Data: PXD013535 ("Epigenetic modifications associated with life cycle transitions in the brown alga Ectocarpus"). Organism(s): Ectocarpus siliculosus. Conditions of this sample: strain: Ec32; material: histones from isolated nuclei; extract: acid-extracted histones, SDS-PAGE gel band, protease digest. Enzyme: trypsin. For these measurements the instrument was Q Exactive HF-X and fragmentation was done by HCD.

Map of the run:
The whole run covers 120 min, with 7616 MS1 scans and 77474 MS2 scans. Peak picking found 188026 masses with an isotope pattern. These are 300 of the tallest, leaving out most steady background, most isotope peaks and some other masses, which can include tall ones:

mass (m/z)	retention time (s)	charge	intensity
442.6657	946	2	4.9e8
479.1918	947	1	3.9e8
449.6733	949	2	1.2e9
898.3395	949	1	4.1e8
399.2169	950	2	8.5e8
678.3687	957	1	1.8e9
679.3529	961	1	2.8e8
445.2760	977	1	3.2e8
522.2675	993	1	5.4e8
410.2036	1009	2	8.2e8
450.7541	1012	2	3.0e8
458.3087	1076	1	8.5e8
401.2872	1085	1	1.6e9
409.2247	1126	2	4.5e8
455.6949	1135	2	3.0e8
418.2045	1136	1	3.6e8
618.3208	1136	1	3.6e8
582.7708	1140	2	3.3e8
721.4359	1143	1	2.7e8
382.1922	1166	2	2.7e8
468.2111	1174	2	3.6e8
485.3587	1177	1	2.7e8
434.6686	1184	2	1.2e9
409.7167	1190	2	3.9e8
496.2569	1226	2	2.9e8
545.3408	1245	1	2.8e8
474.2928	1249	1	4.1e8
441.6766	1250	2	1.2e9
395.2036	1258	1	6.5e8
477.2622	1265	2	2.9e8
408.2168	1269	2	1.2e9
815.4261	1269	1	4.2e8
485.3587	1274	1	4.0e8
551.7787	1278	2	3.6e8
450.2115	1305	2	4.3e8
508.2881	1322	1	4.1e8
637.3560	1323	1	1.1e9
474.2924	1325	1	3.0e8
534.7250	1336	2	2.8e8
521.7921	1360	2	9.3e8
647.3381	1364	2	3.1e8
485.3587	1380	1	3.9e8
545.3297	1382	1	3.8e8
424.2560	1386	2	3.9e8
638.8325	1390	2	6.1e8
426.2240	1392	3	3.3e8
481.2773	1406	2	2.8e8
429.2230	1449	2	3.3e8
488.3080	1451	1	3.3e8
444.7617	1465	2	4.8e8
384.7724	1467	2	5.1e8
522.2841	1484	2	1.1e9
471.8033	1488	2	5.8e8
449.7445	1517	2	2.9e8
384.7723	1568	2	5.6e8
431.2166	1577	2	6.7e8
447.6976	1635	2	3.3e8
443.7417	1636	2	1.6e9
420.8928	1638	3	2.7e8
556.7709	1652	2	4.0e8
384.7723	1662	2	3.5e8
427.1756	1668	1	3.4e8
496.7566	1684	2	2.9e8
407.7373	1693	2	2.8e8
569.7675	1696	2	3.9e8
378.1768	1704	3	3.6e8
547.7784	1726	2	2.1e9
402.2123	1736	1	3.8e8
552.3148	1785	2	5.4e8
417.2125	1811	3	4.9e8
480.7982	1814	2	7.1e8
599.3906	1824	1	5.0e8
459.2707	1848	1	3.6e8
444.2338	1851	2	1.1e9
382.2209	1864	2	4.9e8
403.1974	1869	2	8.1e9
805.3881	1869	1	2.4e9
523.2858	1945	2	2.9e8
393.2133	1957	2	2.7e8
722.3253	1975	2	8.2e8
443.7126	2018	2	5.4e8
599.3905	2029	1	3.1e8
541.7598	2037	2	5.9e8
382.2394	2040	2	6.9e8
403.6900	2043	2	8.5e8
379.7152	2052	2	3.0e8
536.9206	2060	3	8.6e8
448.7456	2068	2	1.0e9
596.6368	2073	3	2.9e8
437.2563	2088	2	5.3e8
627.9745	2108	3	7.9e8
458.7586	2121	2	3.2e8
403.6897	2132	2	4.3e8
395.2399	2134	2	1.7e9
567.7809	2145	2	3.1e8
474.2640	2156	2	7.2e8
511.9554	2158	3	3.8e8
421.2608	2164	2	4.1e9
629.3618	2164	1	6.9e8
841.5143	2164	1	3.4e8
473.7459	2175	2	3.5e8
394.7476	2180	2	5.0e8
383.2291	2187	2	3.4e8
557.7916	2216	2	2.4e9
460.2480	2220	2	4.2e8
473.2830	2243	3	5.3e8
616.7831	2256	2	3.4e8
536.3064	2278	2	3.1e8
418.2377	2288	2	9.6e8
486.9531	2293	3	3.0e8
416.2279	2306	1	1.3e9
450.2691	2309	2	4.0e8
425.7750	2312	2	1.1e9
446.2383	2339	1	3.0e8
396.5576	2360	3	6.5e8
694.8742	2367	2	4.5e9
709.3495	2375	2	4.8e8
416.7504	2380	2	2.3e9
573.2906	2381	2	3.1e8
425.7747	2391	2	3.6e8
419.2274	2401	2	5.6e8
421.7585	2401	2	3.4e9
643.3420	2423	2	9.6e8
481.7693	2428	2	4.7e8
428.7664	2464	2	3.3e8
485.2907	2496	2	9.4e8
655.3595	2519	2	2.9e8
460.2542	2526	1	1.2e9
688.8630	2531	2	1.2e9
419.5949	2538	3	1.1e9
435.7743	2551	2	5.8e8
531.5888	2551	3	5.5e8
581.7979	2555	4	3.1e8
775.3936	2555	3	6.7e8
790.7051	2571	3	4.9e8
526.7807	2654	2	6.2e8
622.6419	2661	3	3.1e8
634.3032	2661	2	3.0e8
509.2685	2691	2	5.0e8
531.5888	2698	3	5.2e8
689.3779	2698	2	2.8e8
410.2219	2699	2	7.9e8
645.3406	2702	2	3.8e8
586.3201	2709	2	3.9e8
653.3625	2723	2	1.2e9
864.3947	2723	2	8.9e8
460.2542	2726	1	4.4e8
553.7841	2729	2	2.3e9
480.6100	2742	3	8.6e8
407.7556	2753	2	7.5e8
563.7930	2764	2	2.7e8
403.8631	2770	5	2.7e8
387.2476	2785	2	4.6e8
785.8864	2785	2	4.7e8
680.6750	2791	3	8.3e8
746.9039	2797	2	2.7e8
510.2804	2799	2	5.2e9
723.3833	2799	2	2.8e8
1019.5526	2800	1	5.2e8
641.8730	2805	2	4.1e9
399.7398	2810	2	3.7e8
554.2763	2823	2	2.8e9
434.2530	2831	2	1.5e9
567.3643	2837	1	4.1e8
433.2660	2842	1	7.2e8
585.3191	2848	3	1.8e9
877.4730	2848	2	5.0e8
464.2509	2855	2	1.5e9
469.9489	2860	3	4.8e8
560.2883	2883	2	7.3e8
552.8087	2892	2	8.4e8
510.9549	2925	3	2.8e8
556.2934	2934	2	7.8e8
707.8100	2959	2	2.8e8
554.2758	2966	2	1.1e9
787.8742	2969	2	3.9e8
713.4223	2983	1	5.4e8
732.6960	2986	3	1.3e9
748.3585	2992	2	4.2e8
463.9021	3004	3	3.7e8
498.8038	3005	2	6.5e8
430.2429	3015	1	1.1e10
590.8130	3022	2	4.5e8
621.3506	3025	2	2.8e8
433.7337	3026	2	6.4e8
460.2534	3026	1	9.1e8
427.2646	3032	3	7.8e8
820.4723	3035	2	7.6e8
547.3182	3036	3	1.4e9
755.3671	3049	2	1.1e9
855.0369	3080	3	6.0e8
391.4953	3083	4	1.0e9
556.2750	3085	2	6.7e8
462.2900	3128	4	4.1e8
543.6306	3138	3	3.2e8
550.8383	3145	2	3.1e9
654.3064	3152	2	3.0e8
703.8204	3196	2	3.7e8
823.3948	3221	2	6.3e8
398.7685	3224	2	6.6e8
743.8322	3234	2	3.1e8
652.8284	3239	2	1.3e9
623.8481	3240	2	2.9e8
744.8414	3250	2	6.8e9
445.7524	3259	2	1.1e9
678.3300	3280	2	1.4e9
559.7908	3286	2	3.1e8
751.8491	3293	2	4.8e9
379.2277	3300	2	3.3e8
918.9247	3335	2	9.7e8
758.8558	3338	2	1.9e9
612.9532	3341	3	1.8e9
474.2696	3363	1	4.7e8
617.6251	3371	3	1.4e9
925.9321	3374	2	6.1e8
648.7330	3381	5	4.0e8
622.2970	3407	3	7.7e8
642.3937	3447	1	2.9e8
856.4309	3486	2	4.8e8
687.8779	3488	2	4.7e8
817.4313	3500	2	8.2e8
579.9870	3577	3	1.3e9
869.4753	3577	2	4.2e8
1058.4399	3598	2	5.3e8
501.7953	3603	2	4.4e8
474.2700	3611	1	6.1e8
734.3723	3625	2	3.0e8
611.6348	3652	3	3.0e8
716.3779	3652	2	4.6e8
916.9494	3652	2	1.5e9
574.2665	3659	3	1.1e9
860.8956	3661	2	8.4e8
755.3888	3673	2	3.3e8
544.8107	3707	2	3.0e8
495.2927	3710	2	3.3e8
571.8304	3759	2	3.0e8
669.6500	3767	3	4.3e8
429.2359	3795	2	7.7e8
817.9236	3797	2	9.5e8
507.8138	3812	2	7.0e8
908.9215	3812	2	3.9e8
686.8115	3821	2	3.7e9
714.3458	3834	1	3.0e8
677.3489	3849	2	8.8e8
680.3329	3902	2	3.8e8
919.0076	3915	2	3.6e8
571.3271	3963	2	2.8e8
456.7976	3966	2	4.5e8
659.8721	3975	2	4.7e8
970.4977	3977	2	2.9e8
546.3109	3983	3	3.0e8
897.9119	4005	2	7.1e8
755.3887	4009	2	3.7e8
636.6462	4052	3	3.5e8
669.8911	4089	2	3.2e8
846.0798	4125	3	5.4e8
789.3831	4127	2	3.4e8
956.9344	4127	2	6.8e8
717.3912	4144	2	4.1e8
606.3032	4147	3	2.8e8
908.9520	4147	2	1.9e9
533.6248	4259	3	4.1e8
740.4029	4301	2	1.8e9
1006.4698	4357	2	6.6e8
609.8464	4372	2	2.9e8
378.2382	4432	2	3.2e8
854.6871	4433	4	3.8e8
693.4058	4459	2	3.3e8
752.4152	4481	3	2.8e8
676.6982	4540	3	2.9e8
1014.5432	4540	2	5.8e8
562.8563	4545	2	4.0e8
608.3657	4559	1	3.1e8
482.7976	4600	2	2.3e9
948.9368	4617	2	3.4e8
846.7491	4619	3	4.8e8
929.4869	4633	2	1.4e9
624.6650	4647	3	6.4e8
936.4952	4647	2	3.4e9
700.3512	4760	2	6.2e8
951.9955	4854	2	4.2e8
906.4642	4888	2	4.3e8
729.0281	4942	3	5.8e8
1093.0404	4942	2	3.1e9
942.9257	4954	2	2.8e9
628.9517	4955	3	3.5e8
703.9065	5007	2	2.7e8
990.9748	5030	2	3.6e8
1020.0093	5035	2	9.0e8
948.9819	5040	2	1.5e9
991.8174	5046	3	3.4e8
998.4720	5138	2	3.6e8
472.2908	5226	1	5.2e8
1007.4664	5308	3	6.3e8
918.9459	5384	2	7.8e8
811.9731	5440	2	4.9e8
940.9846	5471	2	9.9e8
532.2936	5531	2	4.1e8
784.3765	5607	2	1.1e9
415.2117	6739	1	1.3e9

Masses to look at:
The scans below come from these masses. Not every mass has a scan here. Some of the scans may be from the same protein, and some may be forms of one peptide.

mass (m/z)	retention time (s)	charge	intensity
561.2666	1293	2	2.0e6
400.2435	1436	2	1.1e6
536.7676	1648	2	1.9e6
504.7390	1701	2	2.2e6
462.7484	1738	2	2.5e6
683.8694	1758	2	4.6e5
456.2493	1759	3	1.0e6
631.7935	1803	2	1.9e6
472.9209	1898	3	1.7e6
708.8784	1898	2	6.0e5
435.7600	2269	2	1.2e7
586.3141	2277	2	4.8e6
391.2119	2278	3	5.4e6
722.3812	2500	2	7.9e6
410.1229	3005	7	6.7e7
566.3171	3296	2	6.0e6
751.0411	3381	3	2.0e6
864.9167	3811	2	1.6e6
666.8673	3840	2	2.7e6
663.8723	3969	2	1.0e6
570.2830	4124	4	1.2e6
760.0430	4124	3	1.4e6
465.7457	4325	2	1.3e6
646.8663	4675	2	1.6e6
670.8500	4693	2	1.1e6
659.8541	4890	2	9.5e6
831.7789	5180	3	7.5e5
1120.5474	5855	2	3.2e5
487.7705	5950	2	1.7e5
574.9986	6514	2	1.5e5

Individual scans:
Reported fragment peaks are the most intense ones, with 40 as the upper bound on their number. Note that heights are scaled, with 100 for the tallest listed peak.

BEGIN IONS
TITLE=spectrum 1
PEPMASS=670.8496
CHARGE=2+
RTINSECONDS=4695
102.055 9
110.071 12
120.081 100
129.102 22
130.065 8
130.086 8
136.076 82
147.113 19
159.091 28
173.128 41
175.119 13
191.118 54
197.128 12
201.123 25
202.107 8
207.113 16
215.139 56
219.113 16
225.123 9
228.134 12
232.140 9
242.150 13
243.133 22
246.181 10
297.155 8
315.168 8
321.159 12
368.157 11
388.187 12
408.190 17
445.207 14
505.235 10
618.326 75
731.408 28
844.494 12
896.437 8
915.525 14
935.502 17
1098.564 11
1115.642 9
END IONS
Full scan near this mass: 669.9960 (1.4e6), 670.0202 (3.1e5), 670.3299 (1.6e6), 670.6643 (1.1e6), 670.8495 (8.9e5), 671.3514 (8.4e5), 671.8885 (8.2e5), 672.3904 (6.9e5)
Peak labels: 147.113 [y1]; 321.159 [y2]; 408.190 [y3]; 618.326 [y5]; 731.408 [y6]; 935.502 [y8]; 1098.564 [y9]; 243.133 [b2]; 129.102 [y1-H2O]; 130.086 [y1-NH3]; 225.123 [b2-H2O]; 388.187 [b3-H2O]; 445.207 [b4-H2O]; 102.055 [a1]; 215.139 [a2]; 173.128 [internal-LS-CO]; 201.123 [internal-LS]; 368.157 [internal-YGF]; 120.081 [imm F]; 136.076 [imm Y]
Proposed peptide: ELYGFLPLSC(+71.04)K - 0.90

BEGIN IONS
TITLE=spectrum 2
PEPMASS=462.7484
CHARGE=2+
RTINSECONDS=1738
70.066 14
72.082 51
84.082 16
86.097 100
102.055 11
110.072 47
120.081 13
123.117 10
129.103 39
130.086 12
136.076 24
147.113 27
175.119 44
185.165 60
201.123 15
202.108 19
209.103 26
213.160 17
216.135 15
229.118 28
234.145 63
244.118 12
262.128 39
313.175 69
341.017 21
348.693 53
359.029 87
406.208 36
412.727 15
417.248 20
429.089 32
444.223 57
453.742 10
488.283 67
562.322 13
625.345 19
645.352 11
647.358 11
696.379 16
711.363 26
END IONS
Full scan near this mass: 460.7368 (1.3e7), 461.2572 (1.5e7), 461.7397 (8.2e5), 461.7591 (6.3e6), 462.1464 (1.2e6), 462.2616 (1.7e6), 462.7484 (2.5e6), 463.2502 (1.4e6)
Peak labels: 175.119 [y1]; 417.248 [y3]; 488.283 [y4]; 625.345 [y5]; 313.175 [y5(2+)]; 696.379 [y6]; 348.693 [y6(2+)]; 406.208 [y7(2+)]; 229.118 [b2]; 201.123 [a2]; 453.742 [p-H2O(2+)]; 209.103 [internal-AH]; 86.097 [imm L/I]; 102.055 [imm E]; 110.072 [imm H]
Proposed peptide: LDAHALER - 0.99

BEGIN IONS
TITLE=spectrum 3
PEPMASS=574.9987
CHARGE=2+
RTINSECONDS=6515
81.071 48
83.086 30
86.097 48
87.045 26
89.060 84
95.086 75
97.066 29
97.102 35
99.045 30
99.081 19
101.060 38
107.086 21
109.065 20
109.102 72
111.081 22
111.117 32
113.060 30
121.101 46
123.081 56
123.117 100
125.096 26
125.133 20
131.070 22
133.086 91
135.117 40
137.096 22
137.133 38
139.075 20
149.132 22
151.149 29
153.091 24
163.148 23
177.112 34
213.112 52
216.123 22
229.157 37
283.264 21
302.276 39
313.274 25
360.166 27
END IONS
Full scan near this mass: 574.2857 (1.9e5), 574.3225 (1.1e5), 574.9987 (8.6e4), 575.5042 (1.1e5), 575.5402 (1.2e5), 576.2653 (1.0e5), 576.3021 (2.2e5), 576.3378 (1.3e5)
Peak labels: no assignments
Proposed peptide: no peptide assigned

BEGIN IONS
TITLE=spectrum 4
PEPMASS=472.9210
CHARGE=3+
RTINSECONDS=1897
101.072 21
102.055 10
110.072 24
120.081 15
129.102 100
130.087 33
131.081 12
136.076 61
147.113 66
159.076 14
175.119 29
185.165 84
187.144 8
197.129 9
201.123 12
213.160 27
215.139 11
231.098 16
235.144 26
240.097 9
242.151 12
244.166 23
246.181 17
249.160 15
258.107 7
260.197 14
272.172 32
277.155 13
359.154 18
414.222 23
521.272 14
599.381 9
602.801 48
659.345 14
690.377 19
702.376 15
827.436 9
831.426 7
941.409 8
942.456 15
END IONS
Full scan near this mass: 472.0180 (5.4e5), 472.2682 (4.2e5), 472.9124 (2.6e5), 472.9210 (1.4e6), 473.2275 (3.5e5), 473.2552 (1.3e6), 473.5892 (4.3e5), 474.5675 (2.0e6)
Peak labels: 147.113 [y1]; 246.181 [y2]; 690.377 [y7]; 827.436 [y8]; 414.222 [y8(2+)]; 942.456 [y9]; 521.272 [y10(2+)]; 602.801 [y11(2+)]; 659.345 [y12(2+)]; 213.160 [b2]; 129.102 [y1-H2O]; 130.087 [y1-NH3]; 201.123 [y4-NH3(2+)]; 185.165 [a2]; 249.160 [internal-LY-CO]; 277.155 [internal-LY]; 110.072 [imm H]; 136.076 [imm Y]
Proposed peptide: VLYVDHGNTATVK - 0.99

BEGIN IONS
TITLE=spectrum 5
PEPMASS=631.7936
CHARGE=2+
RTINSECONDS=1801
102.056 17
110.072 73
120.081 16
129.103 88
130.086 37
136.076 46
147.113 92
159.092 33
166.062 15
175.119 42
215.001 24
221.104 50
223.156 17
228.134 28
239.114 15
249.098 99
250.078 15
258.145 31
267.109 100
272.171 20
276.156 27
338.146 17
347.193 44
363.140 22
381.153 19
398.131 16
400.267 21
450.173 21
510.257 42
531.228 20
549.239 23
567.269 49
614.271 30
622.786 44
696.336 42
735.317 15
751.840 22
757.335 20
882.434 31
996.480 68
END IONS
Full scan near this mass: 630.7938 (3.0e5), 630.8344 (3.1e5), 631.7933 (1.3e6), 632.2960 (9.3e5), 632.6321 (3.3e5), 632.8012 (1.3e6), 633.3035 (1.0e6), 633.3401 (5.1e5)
Peak labels: no assignments
Proposed peptide: unassigned

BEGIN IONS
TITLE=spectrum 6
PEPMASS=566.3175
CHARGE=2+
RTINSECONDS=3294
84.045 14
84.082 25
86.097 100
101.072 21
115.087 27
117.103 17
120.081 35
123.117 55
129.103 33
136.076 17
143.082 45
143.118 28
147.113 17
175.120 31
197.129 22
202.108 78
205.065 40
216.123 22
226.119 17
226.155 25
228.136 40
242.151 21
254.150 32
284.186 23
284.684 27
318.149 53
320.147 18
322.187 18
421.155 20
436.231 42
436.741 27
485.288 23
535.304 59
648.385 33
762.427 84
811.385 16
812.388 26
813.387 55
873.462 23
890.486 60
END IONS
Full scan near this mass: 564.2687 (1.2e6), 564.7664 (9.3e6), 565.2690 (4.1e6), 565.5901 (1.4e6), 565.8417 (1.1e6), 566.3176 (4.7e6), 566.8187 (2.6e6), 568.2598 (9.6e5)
Peak labels: 175.120 [y1]; 322.187 [y2]; 436.231 [y3]; 535.304 [y4]; 648.385 [y5]; 762.427 [y6]; 890.486 [y7]; 143.082 [b2]; 242.151 [b3]; 873.462 [y7-NH3]; 115.087 [a2]; 228.136 [internal-VQ]; 84.045 [imm Q-NH3]; 86.097 [imm L/I]; 101.072 [imm Q]; 120.081 [imm F]
Proposed peptide: AAVQNLVNFR - 0.99

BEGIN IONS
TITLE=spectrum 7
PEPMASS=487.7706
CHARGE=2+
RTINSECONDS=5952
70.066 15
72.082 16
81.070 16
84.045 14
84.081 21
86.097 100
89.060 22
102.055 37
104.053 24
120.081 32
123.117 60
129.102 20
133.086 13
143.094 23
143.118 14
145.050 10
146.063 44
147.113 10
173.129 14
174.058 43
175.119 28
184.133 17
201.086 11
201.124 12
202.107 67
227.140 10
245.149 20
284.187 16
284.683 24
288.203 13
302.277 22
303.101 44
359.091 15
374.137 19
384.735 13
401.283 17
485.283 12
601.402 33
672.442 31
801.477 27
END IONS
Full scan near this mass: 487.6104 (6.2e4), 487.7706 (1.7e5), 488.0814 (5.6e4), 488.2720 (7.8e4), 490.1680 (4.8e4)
Peak labels: 175.119 [y1]; 288.203 [y2]; 401.283 [y3]; 601.402 [y5]; 672.442 [y6]; 801.477 [y7]; 174.058 [b1]; 303.101 [b2]; 374.137 [b3]; 146.063 [a1]; 173.129 [internal-LS-CO]; 201.086 [internal-EA]; 201.124 [internal-LS]; 84.045 [imm E-H2O]; 86.097 [imm L/I]; 102.055 [imm E]; 104.053 [imm M]
Proposed peptide: (+42.01)-MEALSLLR - 0.99

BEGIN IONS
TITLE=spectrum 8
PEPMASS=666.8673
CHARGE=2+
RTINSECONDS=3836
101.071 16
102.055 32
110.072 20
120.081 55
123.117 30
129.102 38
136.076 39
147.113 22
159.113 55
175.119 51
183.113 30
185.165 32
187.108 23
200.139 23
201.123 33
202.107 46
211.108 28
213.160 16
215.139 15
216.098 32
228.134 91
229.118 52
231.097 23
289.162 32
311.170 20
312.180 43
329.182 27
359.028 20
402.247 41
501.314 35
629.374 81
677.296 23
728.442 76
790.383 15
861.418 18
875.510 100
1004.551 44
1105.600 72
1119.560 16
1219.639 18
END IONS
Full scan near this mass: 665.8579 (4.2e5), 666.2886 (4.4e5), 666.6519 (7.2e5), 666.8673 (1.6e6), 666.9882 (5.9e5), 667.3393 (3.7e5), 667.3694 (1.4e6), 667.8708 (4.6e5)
Peak labels: 175.119 [y1]; 289.162 [y2]; 402.247 [y3]; 501.314 [y4]; 629.374 [y5]; 728.442 [y6]; 875.510 [y7]; 1004.551 [y8]; 1105.600 [y9]; 1219.639 [y10]; 228.134 [b2]; 329.182 [b3]; 211.108 [b2-NH3]; 311.170 [b3-H2O]; 200.139 [a2]; 185.165 [internal-VL-CO]; 213.160 [internal-VL]; 216.098 [internal-NT]; 231.097 [internal-TE]; 101.071 [imm Q]; 102.055 [imm E]; 120.081 [imm F]
Proposed peptide: INTEFVQVLNR - 0.99

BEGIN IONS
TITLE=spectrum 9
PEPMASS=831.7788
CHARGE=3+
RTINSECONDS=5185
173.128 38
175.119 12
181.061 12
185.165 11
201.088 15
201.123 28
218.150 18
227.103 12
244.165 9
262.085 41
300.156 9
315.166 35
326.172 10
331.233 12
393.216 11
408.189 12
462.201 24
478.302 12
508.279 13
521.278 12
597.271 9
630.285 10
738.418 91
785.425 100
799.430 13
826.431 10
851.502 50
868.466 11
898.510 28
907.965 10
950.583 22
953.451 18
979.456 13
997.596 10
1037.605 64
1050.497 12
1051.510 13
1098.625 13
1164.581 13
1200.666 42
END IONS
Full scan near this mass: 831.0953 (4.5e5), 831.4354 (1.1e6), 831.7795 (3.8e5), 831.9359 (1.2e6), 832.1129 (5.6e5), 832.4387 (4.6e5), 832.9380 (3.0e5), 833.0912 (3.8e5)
Peak labels: 175.119 [y1]; 785.425 [y8]; 393.216 [y8(2+)]; 898.510 [y9]; 1098.625 [y11]; 201.088 [b2]; 300.156 [b3]; 953.451 [b10-H2O]; 1050.497 [b11-H2O]; 326.172 [internal-PEV]
Proposed peptide: EAVAEAEASLPEVVTVIPAGVGTQR - 0.90
Probably co-isolated: SLNM(+15.99)YSVLPYFLAK/2 at m/z 831.43, with 201.123 [b2]; 218.150 [y2]; 315.166 [b3]; 331.233 [y3]; 462.201 [b4]; 478.302 [y4]; 738.418 [y6]; 851.502 [y7]; 1037.605 [y9]; 1200.666 [y10]

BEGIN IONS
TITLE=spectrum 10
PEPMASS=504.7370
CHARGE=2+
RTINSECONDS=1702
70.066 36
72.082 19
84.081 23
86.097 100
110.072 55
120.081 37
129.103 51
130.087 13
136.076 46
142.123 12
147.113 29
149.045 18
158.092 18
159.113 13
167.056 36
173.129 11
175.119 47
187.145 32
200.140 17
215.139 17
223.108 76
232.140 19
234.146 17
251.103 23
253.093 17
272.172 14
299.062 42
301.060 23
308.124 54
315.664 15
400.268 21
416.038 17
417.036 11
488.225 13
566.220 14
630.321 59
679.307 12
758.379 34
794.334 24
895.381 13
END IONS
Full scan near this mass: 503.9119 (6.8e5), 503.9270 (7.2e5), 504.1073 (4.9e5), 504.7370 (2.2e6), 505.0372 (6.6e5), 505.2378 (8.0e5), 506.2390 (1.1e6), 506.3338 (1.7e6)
Peak labels: 147.113 [y1]; 234.146 [y2]; 566.220 [y5]; 679.307 [y6]; 794.334 [y7]; 895.381 [y8]; 215.139 [b2]; 129.103 [y1-H2O]; 130.087 [y1-NH3]; 187.145 [a2]; 84.081 [imm K-NH3]; 86.097 [imm L/I]
Proposed peptide: LTDLC(+57.02)GDSK - 0.99

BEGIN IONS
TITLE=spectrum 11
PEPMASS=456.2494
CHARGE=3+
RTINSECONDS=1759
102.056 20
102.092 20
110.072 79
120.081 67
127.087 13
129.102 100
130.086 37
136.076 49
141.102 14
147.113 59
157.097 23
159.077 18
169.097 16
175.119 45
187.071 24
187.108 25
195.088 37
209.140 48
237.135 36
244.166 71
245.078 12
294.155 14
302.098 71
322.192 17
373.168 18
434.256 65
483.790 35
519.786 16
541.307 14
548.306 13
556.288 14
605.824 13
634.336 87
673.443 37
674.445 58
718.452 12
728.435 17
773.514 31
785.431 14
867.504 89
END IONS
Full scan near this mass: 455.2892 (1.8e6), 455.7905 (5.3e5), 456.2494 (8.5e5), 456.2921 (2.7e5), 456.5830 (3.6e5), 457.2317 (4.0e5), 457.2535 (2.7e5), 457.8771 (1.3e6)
Peak labels: 147.113 [y1]; 867.504 [y8]; 434.256 [y8(2+)]; 483.790 [y9(2+)]; 541.307 [y10(2+)]; 605.824 [y11(2+)]; 634.336 [y12(2+)]; 157.097 [b2]; 130.086 [y1-NH3]; 129.102 [a2]; 302.098 [internal-GED]; 102.056 [imm E]
Proposed peptide: VGEDVPARPVAEK - 0.99

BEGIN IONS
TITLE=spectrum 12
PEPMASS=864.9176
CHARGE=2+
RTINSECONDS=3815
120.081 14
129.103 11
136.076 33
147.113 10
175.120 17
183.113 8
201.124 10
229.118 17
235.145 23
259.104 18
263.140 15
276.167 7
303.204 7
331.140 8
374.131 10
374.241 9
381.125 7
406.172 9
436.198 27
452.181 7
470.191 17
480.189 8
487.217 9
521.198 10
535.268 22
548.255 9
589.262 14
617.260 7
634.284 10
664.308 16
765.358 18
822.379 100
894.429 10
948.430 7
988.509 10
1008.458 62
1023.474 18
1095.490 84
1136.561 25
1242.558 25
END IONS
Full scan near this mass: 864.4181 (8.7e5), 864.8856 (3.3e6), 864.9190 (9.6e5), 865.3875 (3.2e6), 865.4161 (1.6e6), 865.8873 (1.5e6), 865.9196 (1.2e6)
Peak labels: no assignments
Proposed peptide: no peptide assigned
Part of the spectrum fits: LDSGNFSWGTEVC(+57.02)TR/2 at m/z 864.89, with 175.120 [y1]; 229.118 [b2]; 276.167 [y2]; 436.198 [y3]; 487.217 [b5]; 535.268 [y4]; 634.284 [b6]; 664.308 [y5]; 765.358 [y6]; 822.379 [y7]; 1008.458 [y8]; 1095.490 [y9]; 1242.558 [y10]

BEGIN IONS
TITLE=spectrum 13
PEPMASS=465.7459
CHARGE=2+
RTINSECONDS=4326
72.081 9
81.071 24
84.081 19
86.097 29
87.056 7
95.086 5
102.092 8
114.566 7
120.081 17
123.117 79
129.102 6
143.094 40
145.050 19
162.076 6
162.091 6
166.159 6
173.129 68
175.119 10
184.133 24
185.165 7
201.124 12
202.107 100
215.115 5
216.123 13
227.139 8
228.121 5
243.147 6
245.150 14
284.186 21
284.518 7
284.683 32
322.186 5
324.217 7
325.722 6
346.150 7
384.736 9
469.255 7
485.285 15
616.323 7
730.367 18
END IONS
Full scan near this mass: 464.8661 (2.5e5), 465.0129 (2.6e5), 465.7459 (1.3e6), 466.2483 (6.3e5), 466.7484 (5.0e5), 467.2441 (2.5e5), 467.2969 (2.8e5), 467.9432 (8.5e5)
Peak labels: 175.119 [y1]; 322.186 [y2]; 469.255 [y3]; 616.323 [y4]; 730.367 [y5]; 201.124 [b2]; 173.129 [a2]; 86.097 [imm L/I]; 87.056 [imm N]; 120.081 [imm F]
Proposed peptide: SLNFFFR - 0.99

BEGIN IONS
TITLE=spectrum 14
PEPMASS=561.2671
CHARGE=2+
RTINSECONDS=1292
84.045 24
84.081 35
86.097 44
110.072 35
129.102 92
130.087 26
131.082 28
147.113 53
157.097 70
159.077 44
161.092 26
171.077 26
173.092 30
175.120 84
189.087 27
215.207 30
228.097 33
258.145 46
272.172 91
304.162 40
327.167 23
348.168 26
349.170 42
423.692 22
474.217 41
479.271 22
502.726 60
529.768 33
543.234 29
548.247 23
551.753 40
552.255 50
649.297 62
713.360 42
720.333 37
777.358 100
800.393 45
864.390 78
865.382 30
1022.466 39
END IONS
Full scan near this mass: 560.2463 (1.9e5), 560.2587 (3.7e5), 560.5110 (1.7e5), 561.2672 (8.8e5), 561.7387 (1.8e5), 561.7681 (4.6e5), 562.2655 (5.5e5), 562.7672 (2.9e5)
Peak labels: 175.120 [y1]; 272.172 [y2]; 548.247 [y4]; 649.297 [y5]; 720.333 [y6]; 777.358 [y7]; 864.390 [y8]; 1022.466 [y10]; 157.097 [b2]; 258.145 [b3]; 713.360 [y7-CH4SO]; 800.393 [y8-CH4SO]; 423.692 [y8-H2O(2+)]; 474.217 [y9-H2O(2+)]; 502.726 [y10-H2O(2+)]; 327.167 [b4-H2O]; 129.102 [a2]; 552.255 [p-H2O(2+)]; 131.082 [internal-GT-CO]; 159.077 [internal-GT]; 161.092 [internal-TS-CO]; 171.077 [internal-TS-H2O]; 173.092 [internal-AT]; 189.087 [internal-TS]; 84.045 [imm E-H2O]
Proposed peptide: VGTSGATM(+15.99)EPR - 0.99

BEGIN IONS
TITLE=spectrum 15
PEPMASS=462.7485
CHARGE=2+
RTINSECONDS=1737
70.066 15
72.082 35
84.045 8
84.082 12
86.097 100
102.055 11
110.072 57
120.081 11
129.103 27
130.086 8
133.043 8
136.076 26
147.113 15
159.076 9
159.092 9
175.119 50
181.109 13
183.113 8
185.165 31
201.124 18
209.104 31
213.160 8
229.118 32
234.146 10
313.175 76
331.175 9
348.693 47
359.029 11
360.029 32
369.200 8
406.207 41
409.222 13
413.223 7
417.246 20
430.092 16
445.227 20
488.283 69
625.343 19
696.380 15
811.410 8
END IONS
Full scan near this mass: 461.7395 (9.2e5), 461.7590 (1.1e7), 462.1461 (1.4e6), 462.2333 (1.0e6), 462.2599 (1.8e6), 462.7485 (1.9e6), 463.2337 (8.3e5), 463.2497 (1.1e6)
The same precursor as scan 2 and at about the same time. Shared peaks include scan 2's y1, y3, y4, y5, y5(2+), y6, y6(2+) and y7(2+).
Peak labels: 175.119 [y1]; 417.246 [y3]; 488.283 [y4]; 625.343 [y5]; 313.175 [y5(2+)]; 696.380 [y6]; 348.693 [y6(2+)]; 811.410 [y7]; 406.207 [y7(2+)]; 229.118 [b2]; 201.124 [a2]; 181.109 [internal-AH-CO]; 209.104 [internal-AH]; 84.045 [imm E-H2O]; 86.097 [imm L/I]; 102.055 [imm E]; 110.072 [imm H]
Proposed peptide: LDAHALER - 0.99

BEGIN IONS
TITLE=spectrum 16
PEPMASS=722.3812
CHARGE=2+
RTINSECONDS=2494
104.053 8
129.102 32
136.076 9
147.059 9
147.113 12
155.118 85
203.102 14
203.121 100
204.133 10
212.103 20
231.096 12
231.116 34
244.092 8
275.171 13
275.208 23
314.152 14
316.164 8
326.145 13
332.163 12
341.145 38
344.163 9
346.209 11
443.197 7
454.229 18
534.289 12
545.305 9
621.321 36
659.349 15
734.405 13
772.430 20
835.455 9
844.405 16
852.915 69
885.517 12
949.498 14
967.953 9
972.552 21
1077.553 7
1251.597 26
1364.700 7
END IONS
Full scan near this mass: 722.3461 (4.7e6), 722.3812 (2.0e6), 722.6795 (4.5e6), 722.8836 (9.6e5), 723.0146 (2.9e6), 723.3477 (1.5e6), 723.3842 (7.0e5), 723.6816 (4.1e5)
Peak labels: 147.113 [y1]; 204.133 [y2]; 275.171 [y3]; 346.209 [y4]; 545.305 [y6]; 659.349 [y7]; 772.430 [y8]; 885.517 [y9]; 972.552 [y10]; 344.163 [b5]; 129.102 [y1-H2O]; 326.145 [b5-H2O]; 316.164 [a5]
Proposed peptide: TGGGAQSLLNAQAAGK - 0.99

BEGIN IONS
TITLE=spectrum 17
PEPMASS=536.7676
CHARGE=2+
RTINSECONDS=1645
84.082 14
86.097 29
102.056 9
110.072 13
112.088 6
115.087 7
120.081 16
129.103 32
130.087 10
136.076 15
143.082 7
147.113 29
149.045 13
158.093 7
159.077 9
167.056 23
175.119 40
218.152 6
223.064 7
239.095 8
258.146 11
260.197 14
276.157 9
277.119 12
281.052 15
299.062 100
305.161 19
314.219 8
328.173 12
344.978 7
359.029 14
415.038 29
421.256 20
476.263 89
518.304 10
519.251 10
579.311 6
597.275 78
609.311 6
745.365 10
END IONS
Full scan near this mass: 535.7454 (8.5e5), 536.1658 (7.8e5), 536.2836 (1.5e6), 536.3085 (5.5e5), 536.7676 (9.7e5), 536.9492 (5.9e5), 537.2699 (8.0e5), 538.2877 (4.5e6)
Peak labels: 175.119 [y1]; 476.263 [y4]; 745.365 [y7]; 328.173 [b4]; 597.275 [b7]; 158.093 [y1-NH3]; 112.088 [imm R-NH3]; 120.081 [imm F]
Proposed peptide: GGGRPGDPFGR - 0.65 / anything else - 0.35

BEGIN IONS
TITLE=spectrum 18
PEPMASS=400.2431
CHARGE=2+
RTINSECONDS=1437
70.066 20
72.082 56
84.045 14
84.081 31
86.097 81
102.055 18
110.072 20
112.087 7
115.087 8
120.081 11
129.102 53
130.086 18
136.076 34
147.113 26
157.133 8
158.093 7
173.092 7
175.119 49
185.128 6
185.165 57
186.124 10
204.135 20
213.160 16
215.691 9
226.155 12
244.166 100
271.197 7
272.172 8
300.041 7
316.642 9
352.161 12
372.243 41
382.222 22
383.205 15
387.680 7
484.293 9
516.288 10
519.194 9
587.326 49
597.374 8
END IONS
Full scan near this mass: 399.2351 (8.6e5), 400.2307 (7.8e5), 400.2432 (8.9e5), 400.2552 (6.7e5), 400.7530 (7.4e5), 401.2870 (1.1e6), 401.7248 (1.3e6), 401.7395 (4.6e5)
Peak labels: 175.119 [y1]; 516.288 [y4]; 587.326 [y5]; 213.160 [b2]; 158.093 [y1-NH3]; 185.165 [a2]; 72.082 [imm V]; 84.045 [imm Q-NH3]; 86.097 [imm L/I]; 112.087 [imm R-NH3]
Proposed peptide: VLANQVR - 0.80 / anything else - 0.20

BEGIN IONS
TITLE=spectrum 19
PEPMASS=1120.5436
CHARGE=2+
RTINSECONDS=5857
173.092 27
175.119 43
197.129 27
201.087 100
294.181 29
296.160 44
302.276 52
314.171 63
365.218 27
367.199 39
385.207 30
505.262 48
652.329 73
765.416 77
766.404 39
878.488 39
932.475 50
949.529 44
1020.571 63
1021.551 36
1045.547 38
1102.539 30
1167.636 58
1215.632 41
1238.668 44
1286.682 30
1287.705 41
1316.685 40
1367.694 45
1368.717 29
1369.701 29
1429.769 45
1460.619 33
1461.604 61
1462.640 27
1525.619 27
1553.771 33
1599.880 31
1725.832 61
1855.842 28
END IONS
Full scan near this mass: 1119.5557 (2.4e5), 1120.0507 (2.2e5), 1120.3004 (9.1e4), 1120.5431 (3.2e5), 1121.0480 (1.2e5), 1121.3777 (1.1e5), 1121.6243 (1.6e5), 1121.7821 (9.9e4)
Peak labels: 505.262 [y5]; 652.329 [y6]; 765.416 [y7]; 878.488 [y8]; 949.529 [y9]; 1020.571 [y10]; 1167.636 [y11]; 1238.668 [y12]; 1367.694 [y13]; 1553.771 [y15]; 1725.832 [y17]; 201.087 [b2]; 314.171 [b3]; 385.207 [b4]; 296.160 [b3-H2O]; 367.199 [b4-H2O]; 173.092 [a2]
Proposed peptide: EALAEGDGEEAFAAILFTEAGK with an M+1 precursor - 0.99

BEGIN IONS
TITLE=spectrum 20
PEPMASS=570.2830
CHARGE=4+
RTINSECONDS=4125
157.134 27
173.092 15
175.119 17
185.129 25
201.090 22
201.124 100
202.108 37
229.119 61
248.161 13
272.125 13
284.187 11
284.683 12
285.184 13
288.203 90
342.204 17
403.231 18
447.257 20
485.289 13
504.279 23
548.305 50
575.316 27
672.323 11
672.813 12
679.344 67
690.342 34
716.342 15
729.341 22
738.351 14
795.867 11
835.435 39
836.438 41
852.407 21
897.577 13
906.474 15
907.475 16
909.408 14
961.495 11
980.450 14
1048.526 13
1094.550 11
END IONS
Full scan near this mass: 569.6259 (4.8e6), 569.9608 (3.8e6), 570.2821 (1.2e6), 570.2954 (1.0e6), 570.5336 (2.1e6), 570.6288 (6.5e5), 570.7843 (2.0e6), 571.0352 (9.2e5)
Peak labels: 175.119 [y1]; 288.203 [y2]; 403.231 [y3]; 504.279 [y4]; 575.316 [y5]; 690.342 [y6]; 961.495 [y9]; 1048.526 [y10]; 185.129 [b2]; 738.351 [b13(2+)]; 852.407 [b15(2+)]; 729.341 [b13-H2O(2+)]; 157.134 [a2]
Proposed peptide: LAFDRLDFDHSGTIDATDLR - 0.99
Probably co-isolated: DLIAEASTAGVMTAQTK/3 at m/z 569.63, with 229.119 [b2]; 248.161 [y2]; 342.204 [b3]; 447.257 [y4]; 548.305 [y5]; 679.344 [y6]; 835.435 [y8]; 906.474 [y9]; 1094.550 [y11]

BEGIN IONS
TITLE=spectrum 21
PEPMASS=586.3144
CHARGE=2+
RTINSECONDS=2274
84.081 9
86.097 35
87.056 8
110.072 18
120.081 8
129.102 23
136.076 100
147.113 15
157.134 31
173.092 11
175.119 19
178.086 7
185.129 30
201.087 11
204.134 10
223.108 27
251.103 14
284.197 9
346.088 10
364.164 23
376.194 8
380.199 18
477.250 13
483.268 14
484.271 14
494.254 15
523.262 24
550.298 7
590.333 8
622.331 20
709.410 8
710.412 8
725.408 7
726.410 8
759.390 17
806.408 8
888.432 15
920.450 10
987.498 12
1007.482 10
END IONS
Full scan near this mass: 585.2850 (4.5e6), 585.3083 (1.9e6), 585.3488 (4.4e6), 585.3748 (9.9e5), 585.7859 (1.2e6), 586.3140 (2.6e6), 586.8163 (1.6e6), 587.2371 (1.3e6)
Peak labels: 175.119 [y1]; 376.194 [y4]; 523.262 [y5]; 622.331 [y6]; 759.390 [y7]; 380.199 [y7(2+)]; 888.432 [y8]; 987.498 [y9]; 494.254 [y9(2+)]; 185.129 [b2]; 284.197 [b3]; 550.298 [b5]; 157.134 [a2]; 86.097 [imm L/I]; 110.072 [imm H]; 120.081 [imm F]
Proposed peptide: AIVEHVFGGSR - 0.99
Probably co-isolated: YSNSELLC(+57.02)GK/2 at m/z 585.78, with 147.113 [y1]; 204.134 [y2]; 251.103 [b2]; 364.164 [y3]; 477.250 [y4]; 590.333 [y5]; 806.408 [y7]; 920.450 [y8]; 1007.482 [y9]

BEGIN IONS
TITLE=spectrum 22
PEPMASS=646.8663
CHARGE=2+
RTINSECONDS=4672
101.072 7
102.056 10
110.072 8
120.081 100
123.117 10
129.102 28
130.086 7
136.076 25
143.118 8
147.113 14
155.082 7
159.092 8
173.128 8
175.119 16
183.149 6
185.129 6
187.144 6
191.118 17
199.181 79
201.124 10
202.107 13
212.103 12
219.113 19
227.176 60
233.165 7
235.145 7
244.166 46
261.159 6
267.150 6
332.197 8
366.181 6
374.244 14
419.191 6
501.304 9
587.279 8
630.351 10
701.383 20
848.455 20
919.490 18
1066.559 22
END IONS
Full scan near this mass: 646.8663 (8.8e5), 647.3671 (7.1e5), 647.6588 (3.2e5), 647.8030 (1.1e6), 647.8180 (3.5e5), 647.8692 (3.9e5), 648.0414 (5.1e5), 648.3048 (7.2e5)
Peak labels: 147.113 [y1]; 244.166 [y2]; 501.304 [y5]; 630.351 [y6]; 701.383 [y7]; 848.455 [y8]; 919.490 [y9]; 1066.559 [y10]; 227.176 [b2]; 374.244 [b3]; 129.102 [y1-H2O]; 130.086 [y1-NH3]; 199.181 [a2]; 191.118 [internal-FA-CO]; 219.113 [internal-FA]; 233.165 [internal-LF-CO]; 261.159 [internal-LF]; 332.197 [internal-LFA]; 366.181 [internal-FAF]; 419.191 [internal-AFAE]; 102.056 [imm E]; 120.081 [imm F]
Proposed peptide: LLFAFAEASVPK - 0.99

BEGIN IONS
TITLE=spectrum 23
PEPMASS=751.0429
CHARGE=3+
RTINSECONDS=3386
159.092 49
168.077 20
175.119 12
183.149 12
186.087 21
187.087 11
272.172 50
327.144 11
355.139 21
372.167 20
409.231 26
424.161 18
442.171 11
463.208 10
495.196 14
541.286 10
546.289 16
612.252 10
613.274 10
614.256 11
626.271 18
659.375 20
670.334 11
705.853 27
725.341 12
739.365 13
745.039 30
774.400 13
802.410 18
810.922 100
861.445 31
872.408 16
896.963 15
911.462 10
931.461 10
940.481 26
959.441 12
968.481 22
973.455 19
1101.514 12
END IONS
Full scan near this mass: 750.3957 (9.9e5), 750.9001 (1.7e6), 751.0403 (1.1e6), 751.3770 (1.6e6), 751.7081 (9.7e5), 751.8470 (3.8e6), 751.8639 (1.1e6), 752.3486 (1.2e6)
Peak labels: no assignments
Proposed peptide: no peptide assigned

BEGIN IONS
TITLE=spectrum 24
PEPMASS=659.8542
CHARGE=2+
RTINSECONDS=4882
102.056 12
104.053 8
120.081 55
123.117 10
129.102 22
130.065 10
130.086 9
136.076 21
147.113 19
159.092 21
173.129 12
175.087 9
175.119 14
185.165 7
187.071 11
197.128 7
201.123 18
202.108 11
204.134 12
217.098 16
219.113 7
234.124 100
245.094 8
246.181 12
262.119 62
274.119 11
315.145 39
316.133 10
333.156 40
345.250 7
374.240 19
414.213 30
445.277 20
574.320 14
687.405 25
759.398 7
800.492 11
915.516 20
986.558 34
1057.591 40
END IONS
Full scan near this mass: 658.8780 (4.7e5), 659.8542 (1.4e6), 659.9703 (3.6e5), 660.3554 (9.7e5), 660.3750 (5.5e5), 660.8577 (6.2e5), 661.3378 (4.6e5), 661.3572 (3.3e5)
Peak labels: 147.113 [y1]; 204.134 [y2]; 374.240 [y4]; 445.277 [y5]; 574.320 [y6]; 687.405 [y7]; 800.492 [y8]; 915.516 [y9]; 986.558 [y10]; 1057.591 [y11]; 262.119 [b2]; 333.156 [b3]; 129.102 [y1-H2O]; 130.086 [y1-NH3]; 245.094 [b2-NH3]; 315.145 [b3-H2O]; 316.133 [b3-NH3]; 234.124 [a2]; 187.071 [internal-AD]; 219.113 [internal-FA]; 102.056 [imm E]; 120.081 [imm F]
Proposed peptide: NFAADILEAGLGK - 0.99

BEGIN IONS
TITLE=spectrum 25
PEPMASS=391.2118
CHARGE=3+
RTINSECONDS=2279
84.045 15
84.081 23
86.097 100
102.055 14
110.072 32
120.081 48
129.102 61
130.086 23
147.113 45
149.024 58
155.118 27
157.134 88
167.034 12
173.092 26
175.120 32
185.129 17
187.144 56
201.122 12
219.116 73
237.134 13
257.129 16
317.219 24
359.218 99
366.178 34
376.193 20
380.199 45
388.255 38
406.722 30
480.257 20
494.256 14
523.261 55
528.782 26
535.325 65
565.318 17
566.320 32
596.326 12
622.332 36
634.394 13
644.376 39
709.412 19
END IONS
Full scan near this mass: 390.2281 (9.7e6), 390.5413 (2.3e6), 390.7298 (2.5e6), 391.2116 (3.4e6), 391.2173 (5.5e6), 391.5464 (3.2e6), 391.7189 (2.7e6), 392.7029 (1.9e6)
Same neutral mass as scan 21, in a different charge state and at about the same time. The peaks in common include scan 21's b2, y1, y4, y5, y6, y7(2+) and y9(2+).
Peak labels: 175.120 [y1]; 376.193 [y4]; 523.261 [y5]; 622.332 [y6]; 380.199 [y7(2+)]; 494.256 [y9(2+)]; 185.129 [b2]; 157.134 [a2]; 366.178 [internal-VEH]; 84.045 [imm E-H2O]; 86.097 [imm L/I]; 102.055 [imm E]; 110.072 [imm H]; 120.081 [imm F]
Proposed peptide: AIVEHVFGGSR - 0.99
Probably co-isolated: M(+15.99)VFAGIK/2 at m/z 391.22, with 147.113 [y1]; 317.219 [y3]; 388.255 [y4]; 535.325 [y5]; 634.394 [y6]

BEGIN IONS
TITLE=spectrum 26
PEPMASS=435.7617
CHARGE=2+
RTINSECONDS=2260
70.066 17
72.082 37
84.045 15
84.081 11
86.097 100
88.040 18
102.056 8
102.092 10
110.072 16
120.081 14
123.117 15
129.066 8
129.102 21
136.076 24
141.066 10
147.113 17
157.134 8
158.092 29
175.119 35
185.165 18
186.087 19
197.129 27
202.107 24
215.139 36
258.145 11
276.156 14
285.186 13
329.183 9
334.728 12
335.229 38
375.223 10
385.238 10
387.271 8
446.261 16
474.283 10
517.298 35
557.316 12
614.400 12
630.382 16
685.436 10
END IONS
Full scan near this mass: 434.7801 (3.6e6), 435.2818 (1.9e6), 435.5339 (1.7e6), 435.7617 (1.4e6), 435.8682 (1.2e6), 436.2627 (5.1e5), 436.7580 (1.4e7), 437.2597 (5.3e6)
Peak labels: 175.119 [y1]; 387.271 [y3]; 614.400 [y5]; 685.436 [y6]; 186.087 [b2]; 158.092 [a2]; 72.082 [imm V]; 86.097 [imm L/I]
Proposed peptide: NAANIVLR - 0.95

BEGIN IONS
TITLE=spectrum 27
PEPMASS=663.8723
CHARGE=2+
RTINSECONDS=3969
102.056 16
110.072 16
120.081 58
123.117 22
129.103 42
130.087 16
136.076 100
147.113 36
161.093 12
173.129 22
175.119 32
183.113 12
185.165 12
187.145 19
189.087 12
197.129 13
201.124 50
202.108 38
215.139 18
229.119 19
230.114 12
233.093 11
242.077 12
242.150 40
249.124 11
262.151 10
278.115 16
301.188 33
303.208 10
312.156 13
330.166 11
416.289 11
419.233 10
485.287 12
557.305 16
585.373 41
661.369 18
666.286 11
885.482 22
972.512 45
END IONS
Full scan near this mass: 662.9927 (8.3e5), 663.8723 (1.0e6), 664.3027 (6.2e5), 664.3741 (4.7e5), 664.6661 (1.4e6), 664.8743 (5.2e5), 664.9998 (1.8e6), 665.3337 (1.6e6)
Peak labels: 175.119 [y1]; 262.151 [y2]; 585.373 [y5]; 885.482 [y8]; 972.512 [y9]; 242.150 [b3]
Proposed peptide: AGLLSGQDPLLSR - 0.99

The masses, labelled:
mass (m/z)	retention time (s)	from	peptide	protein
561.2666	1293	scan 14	VGTSGATM(+15.99)EPR	Uncharacterized protein (D8LGL1)
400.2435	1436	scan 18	VLANQVR (uncertain)	Thioredoxin domain-containing protein (D8LSP7), if the peptide is right
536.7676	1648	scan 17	GGGRPGDPFGR (uncertain)	Uncharacterized protein (D8LGL1), if the peptide is right
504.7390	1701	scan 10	LTDLC(+57.02)GDSK	Uncharacterized protein (D8LGL1)
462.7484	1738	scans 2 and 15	LDAHALER	Uncharacterized protein (D8LGL1)
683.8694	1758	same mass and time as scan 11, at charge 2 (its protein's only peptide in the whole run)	VGEDVPARPVAEK	F5/8 type C domain-containing protein (D8LG23) (rests on one peptide)
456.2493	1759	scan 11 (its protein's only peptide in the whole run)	VGEDVPARPVAEK	F5/8 type C domain-containing protein (D8LG23) (rests on one peptide)
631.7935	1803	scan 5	unknown	-
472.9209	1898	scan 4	VLYVDHGNTATVK	Uncharacterized protein (D8LGL1)
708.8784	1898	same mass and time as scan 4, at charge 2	VLYVDHGNTATVK	Uncharacterized protein (D8LGL1)
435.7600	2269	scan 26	NAANIVLR	CDPK1
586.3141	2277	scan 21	AIVEHVFGGSR	Uncharacterized protein (D8LGL1)
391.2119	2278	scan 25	AIVEHVFGGSR	Uncharacterized protein (D8LGL1)
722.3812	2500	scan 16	TGGGAQSLLNAQAAGK	Uncharacterized protein (D8LGL1)
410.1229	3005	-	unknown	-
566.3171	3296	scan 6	AAVQNLVNFR	CDPK1
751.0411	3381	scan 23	unknown	-
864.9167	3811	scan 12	unknown	-
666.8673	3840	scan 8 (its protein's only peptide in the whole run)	INTEFVQVLNR	diaminopimelate epimerase (D7G034) (rests on one peptide)
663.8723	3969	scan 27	AGLLSGQDPLLSR	RNA pol II accessory factor, Cdc73 family protein (D8LIK5)
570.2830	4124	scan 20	LAFDRLDFDHSGTIDATDLR	CDPK1
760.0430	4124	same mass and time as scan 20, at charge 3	LAFDRLDFDHSGTIDATDLR	CDPK1
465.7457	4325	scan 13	SLNFFFR	CDPK1
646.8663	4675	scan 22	LLFAFAEASVPK	Propionyl-CoA carboxylase beta chain, mitochondrial (D8LQL0)
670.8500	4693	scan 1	ELYGFLPLSC(+71.04)K	Propionyl-CoA carboxylase beta chain, mitochondrial (D8LQL0)
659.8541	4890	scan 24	NFAADILEAGLGK	Uncharacterized protein (D8LGL1)
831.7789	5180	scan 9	EAVAEAEASLPEVVTVIPAGVGTQR	Thioredoxin domain-containing protein (D8LSP7)
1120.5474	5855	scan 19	EALAEGDGEEAFAAILFTEAGK with an M+1 precursor	Thioredoxin domain-containing protein (D8LSP7)
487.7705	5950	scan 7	(+42.01)-MEALSLLR	RNA pol II accessory factor, Cdc73 family protein (D8LIK5)
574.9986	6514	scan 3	unknown	-

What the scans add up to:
- Scans 1 and 22: 2 peptides of Propionyl-CoA carboxylase beta chain, mitochondrial (Esi_0006_0178, D8LQL0). These scans cover residues 188-198 and 330-341 of its 453 residues.
- Scans 2, 4, 10, 14, 15, 16, 21, 24 and 25: 7 peptides of Uncharacterized protein (Esi_0174_0005, D8LGL1). These scans cover residues 531-539, 556-566, 650-686, 751-761 and 793-805 of its 943 residues. Scan 17 may belong here too.
- Scans 6, 13, 20 and 26: 4 peptides of Calcium-dependent protein kinase 2 (PfCDPK2) (CDPK1, D8LG93). These scans cover residues 125-131, 180-187, 354-363 and 460-479 of its 715 residues.
- Scans 7 and 27: 2 peptides of RNA pol II accessory factor, Cdc73 family protein (Esi_0022_0161, D8LIK5). These scans cover residues 1-8 and 151-163 of its 470 residues.
- Scans 9 and 19: 2 peptides of Thioredoxin domain-containing protein (Esi_0076_0032, D8LSP7). These scans cover residues 187-208 and 432-456 of its 871 residues. Scan 18 may belong here too.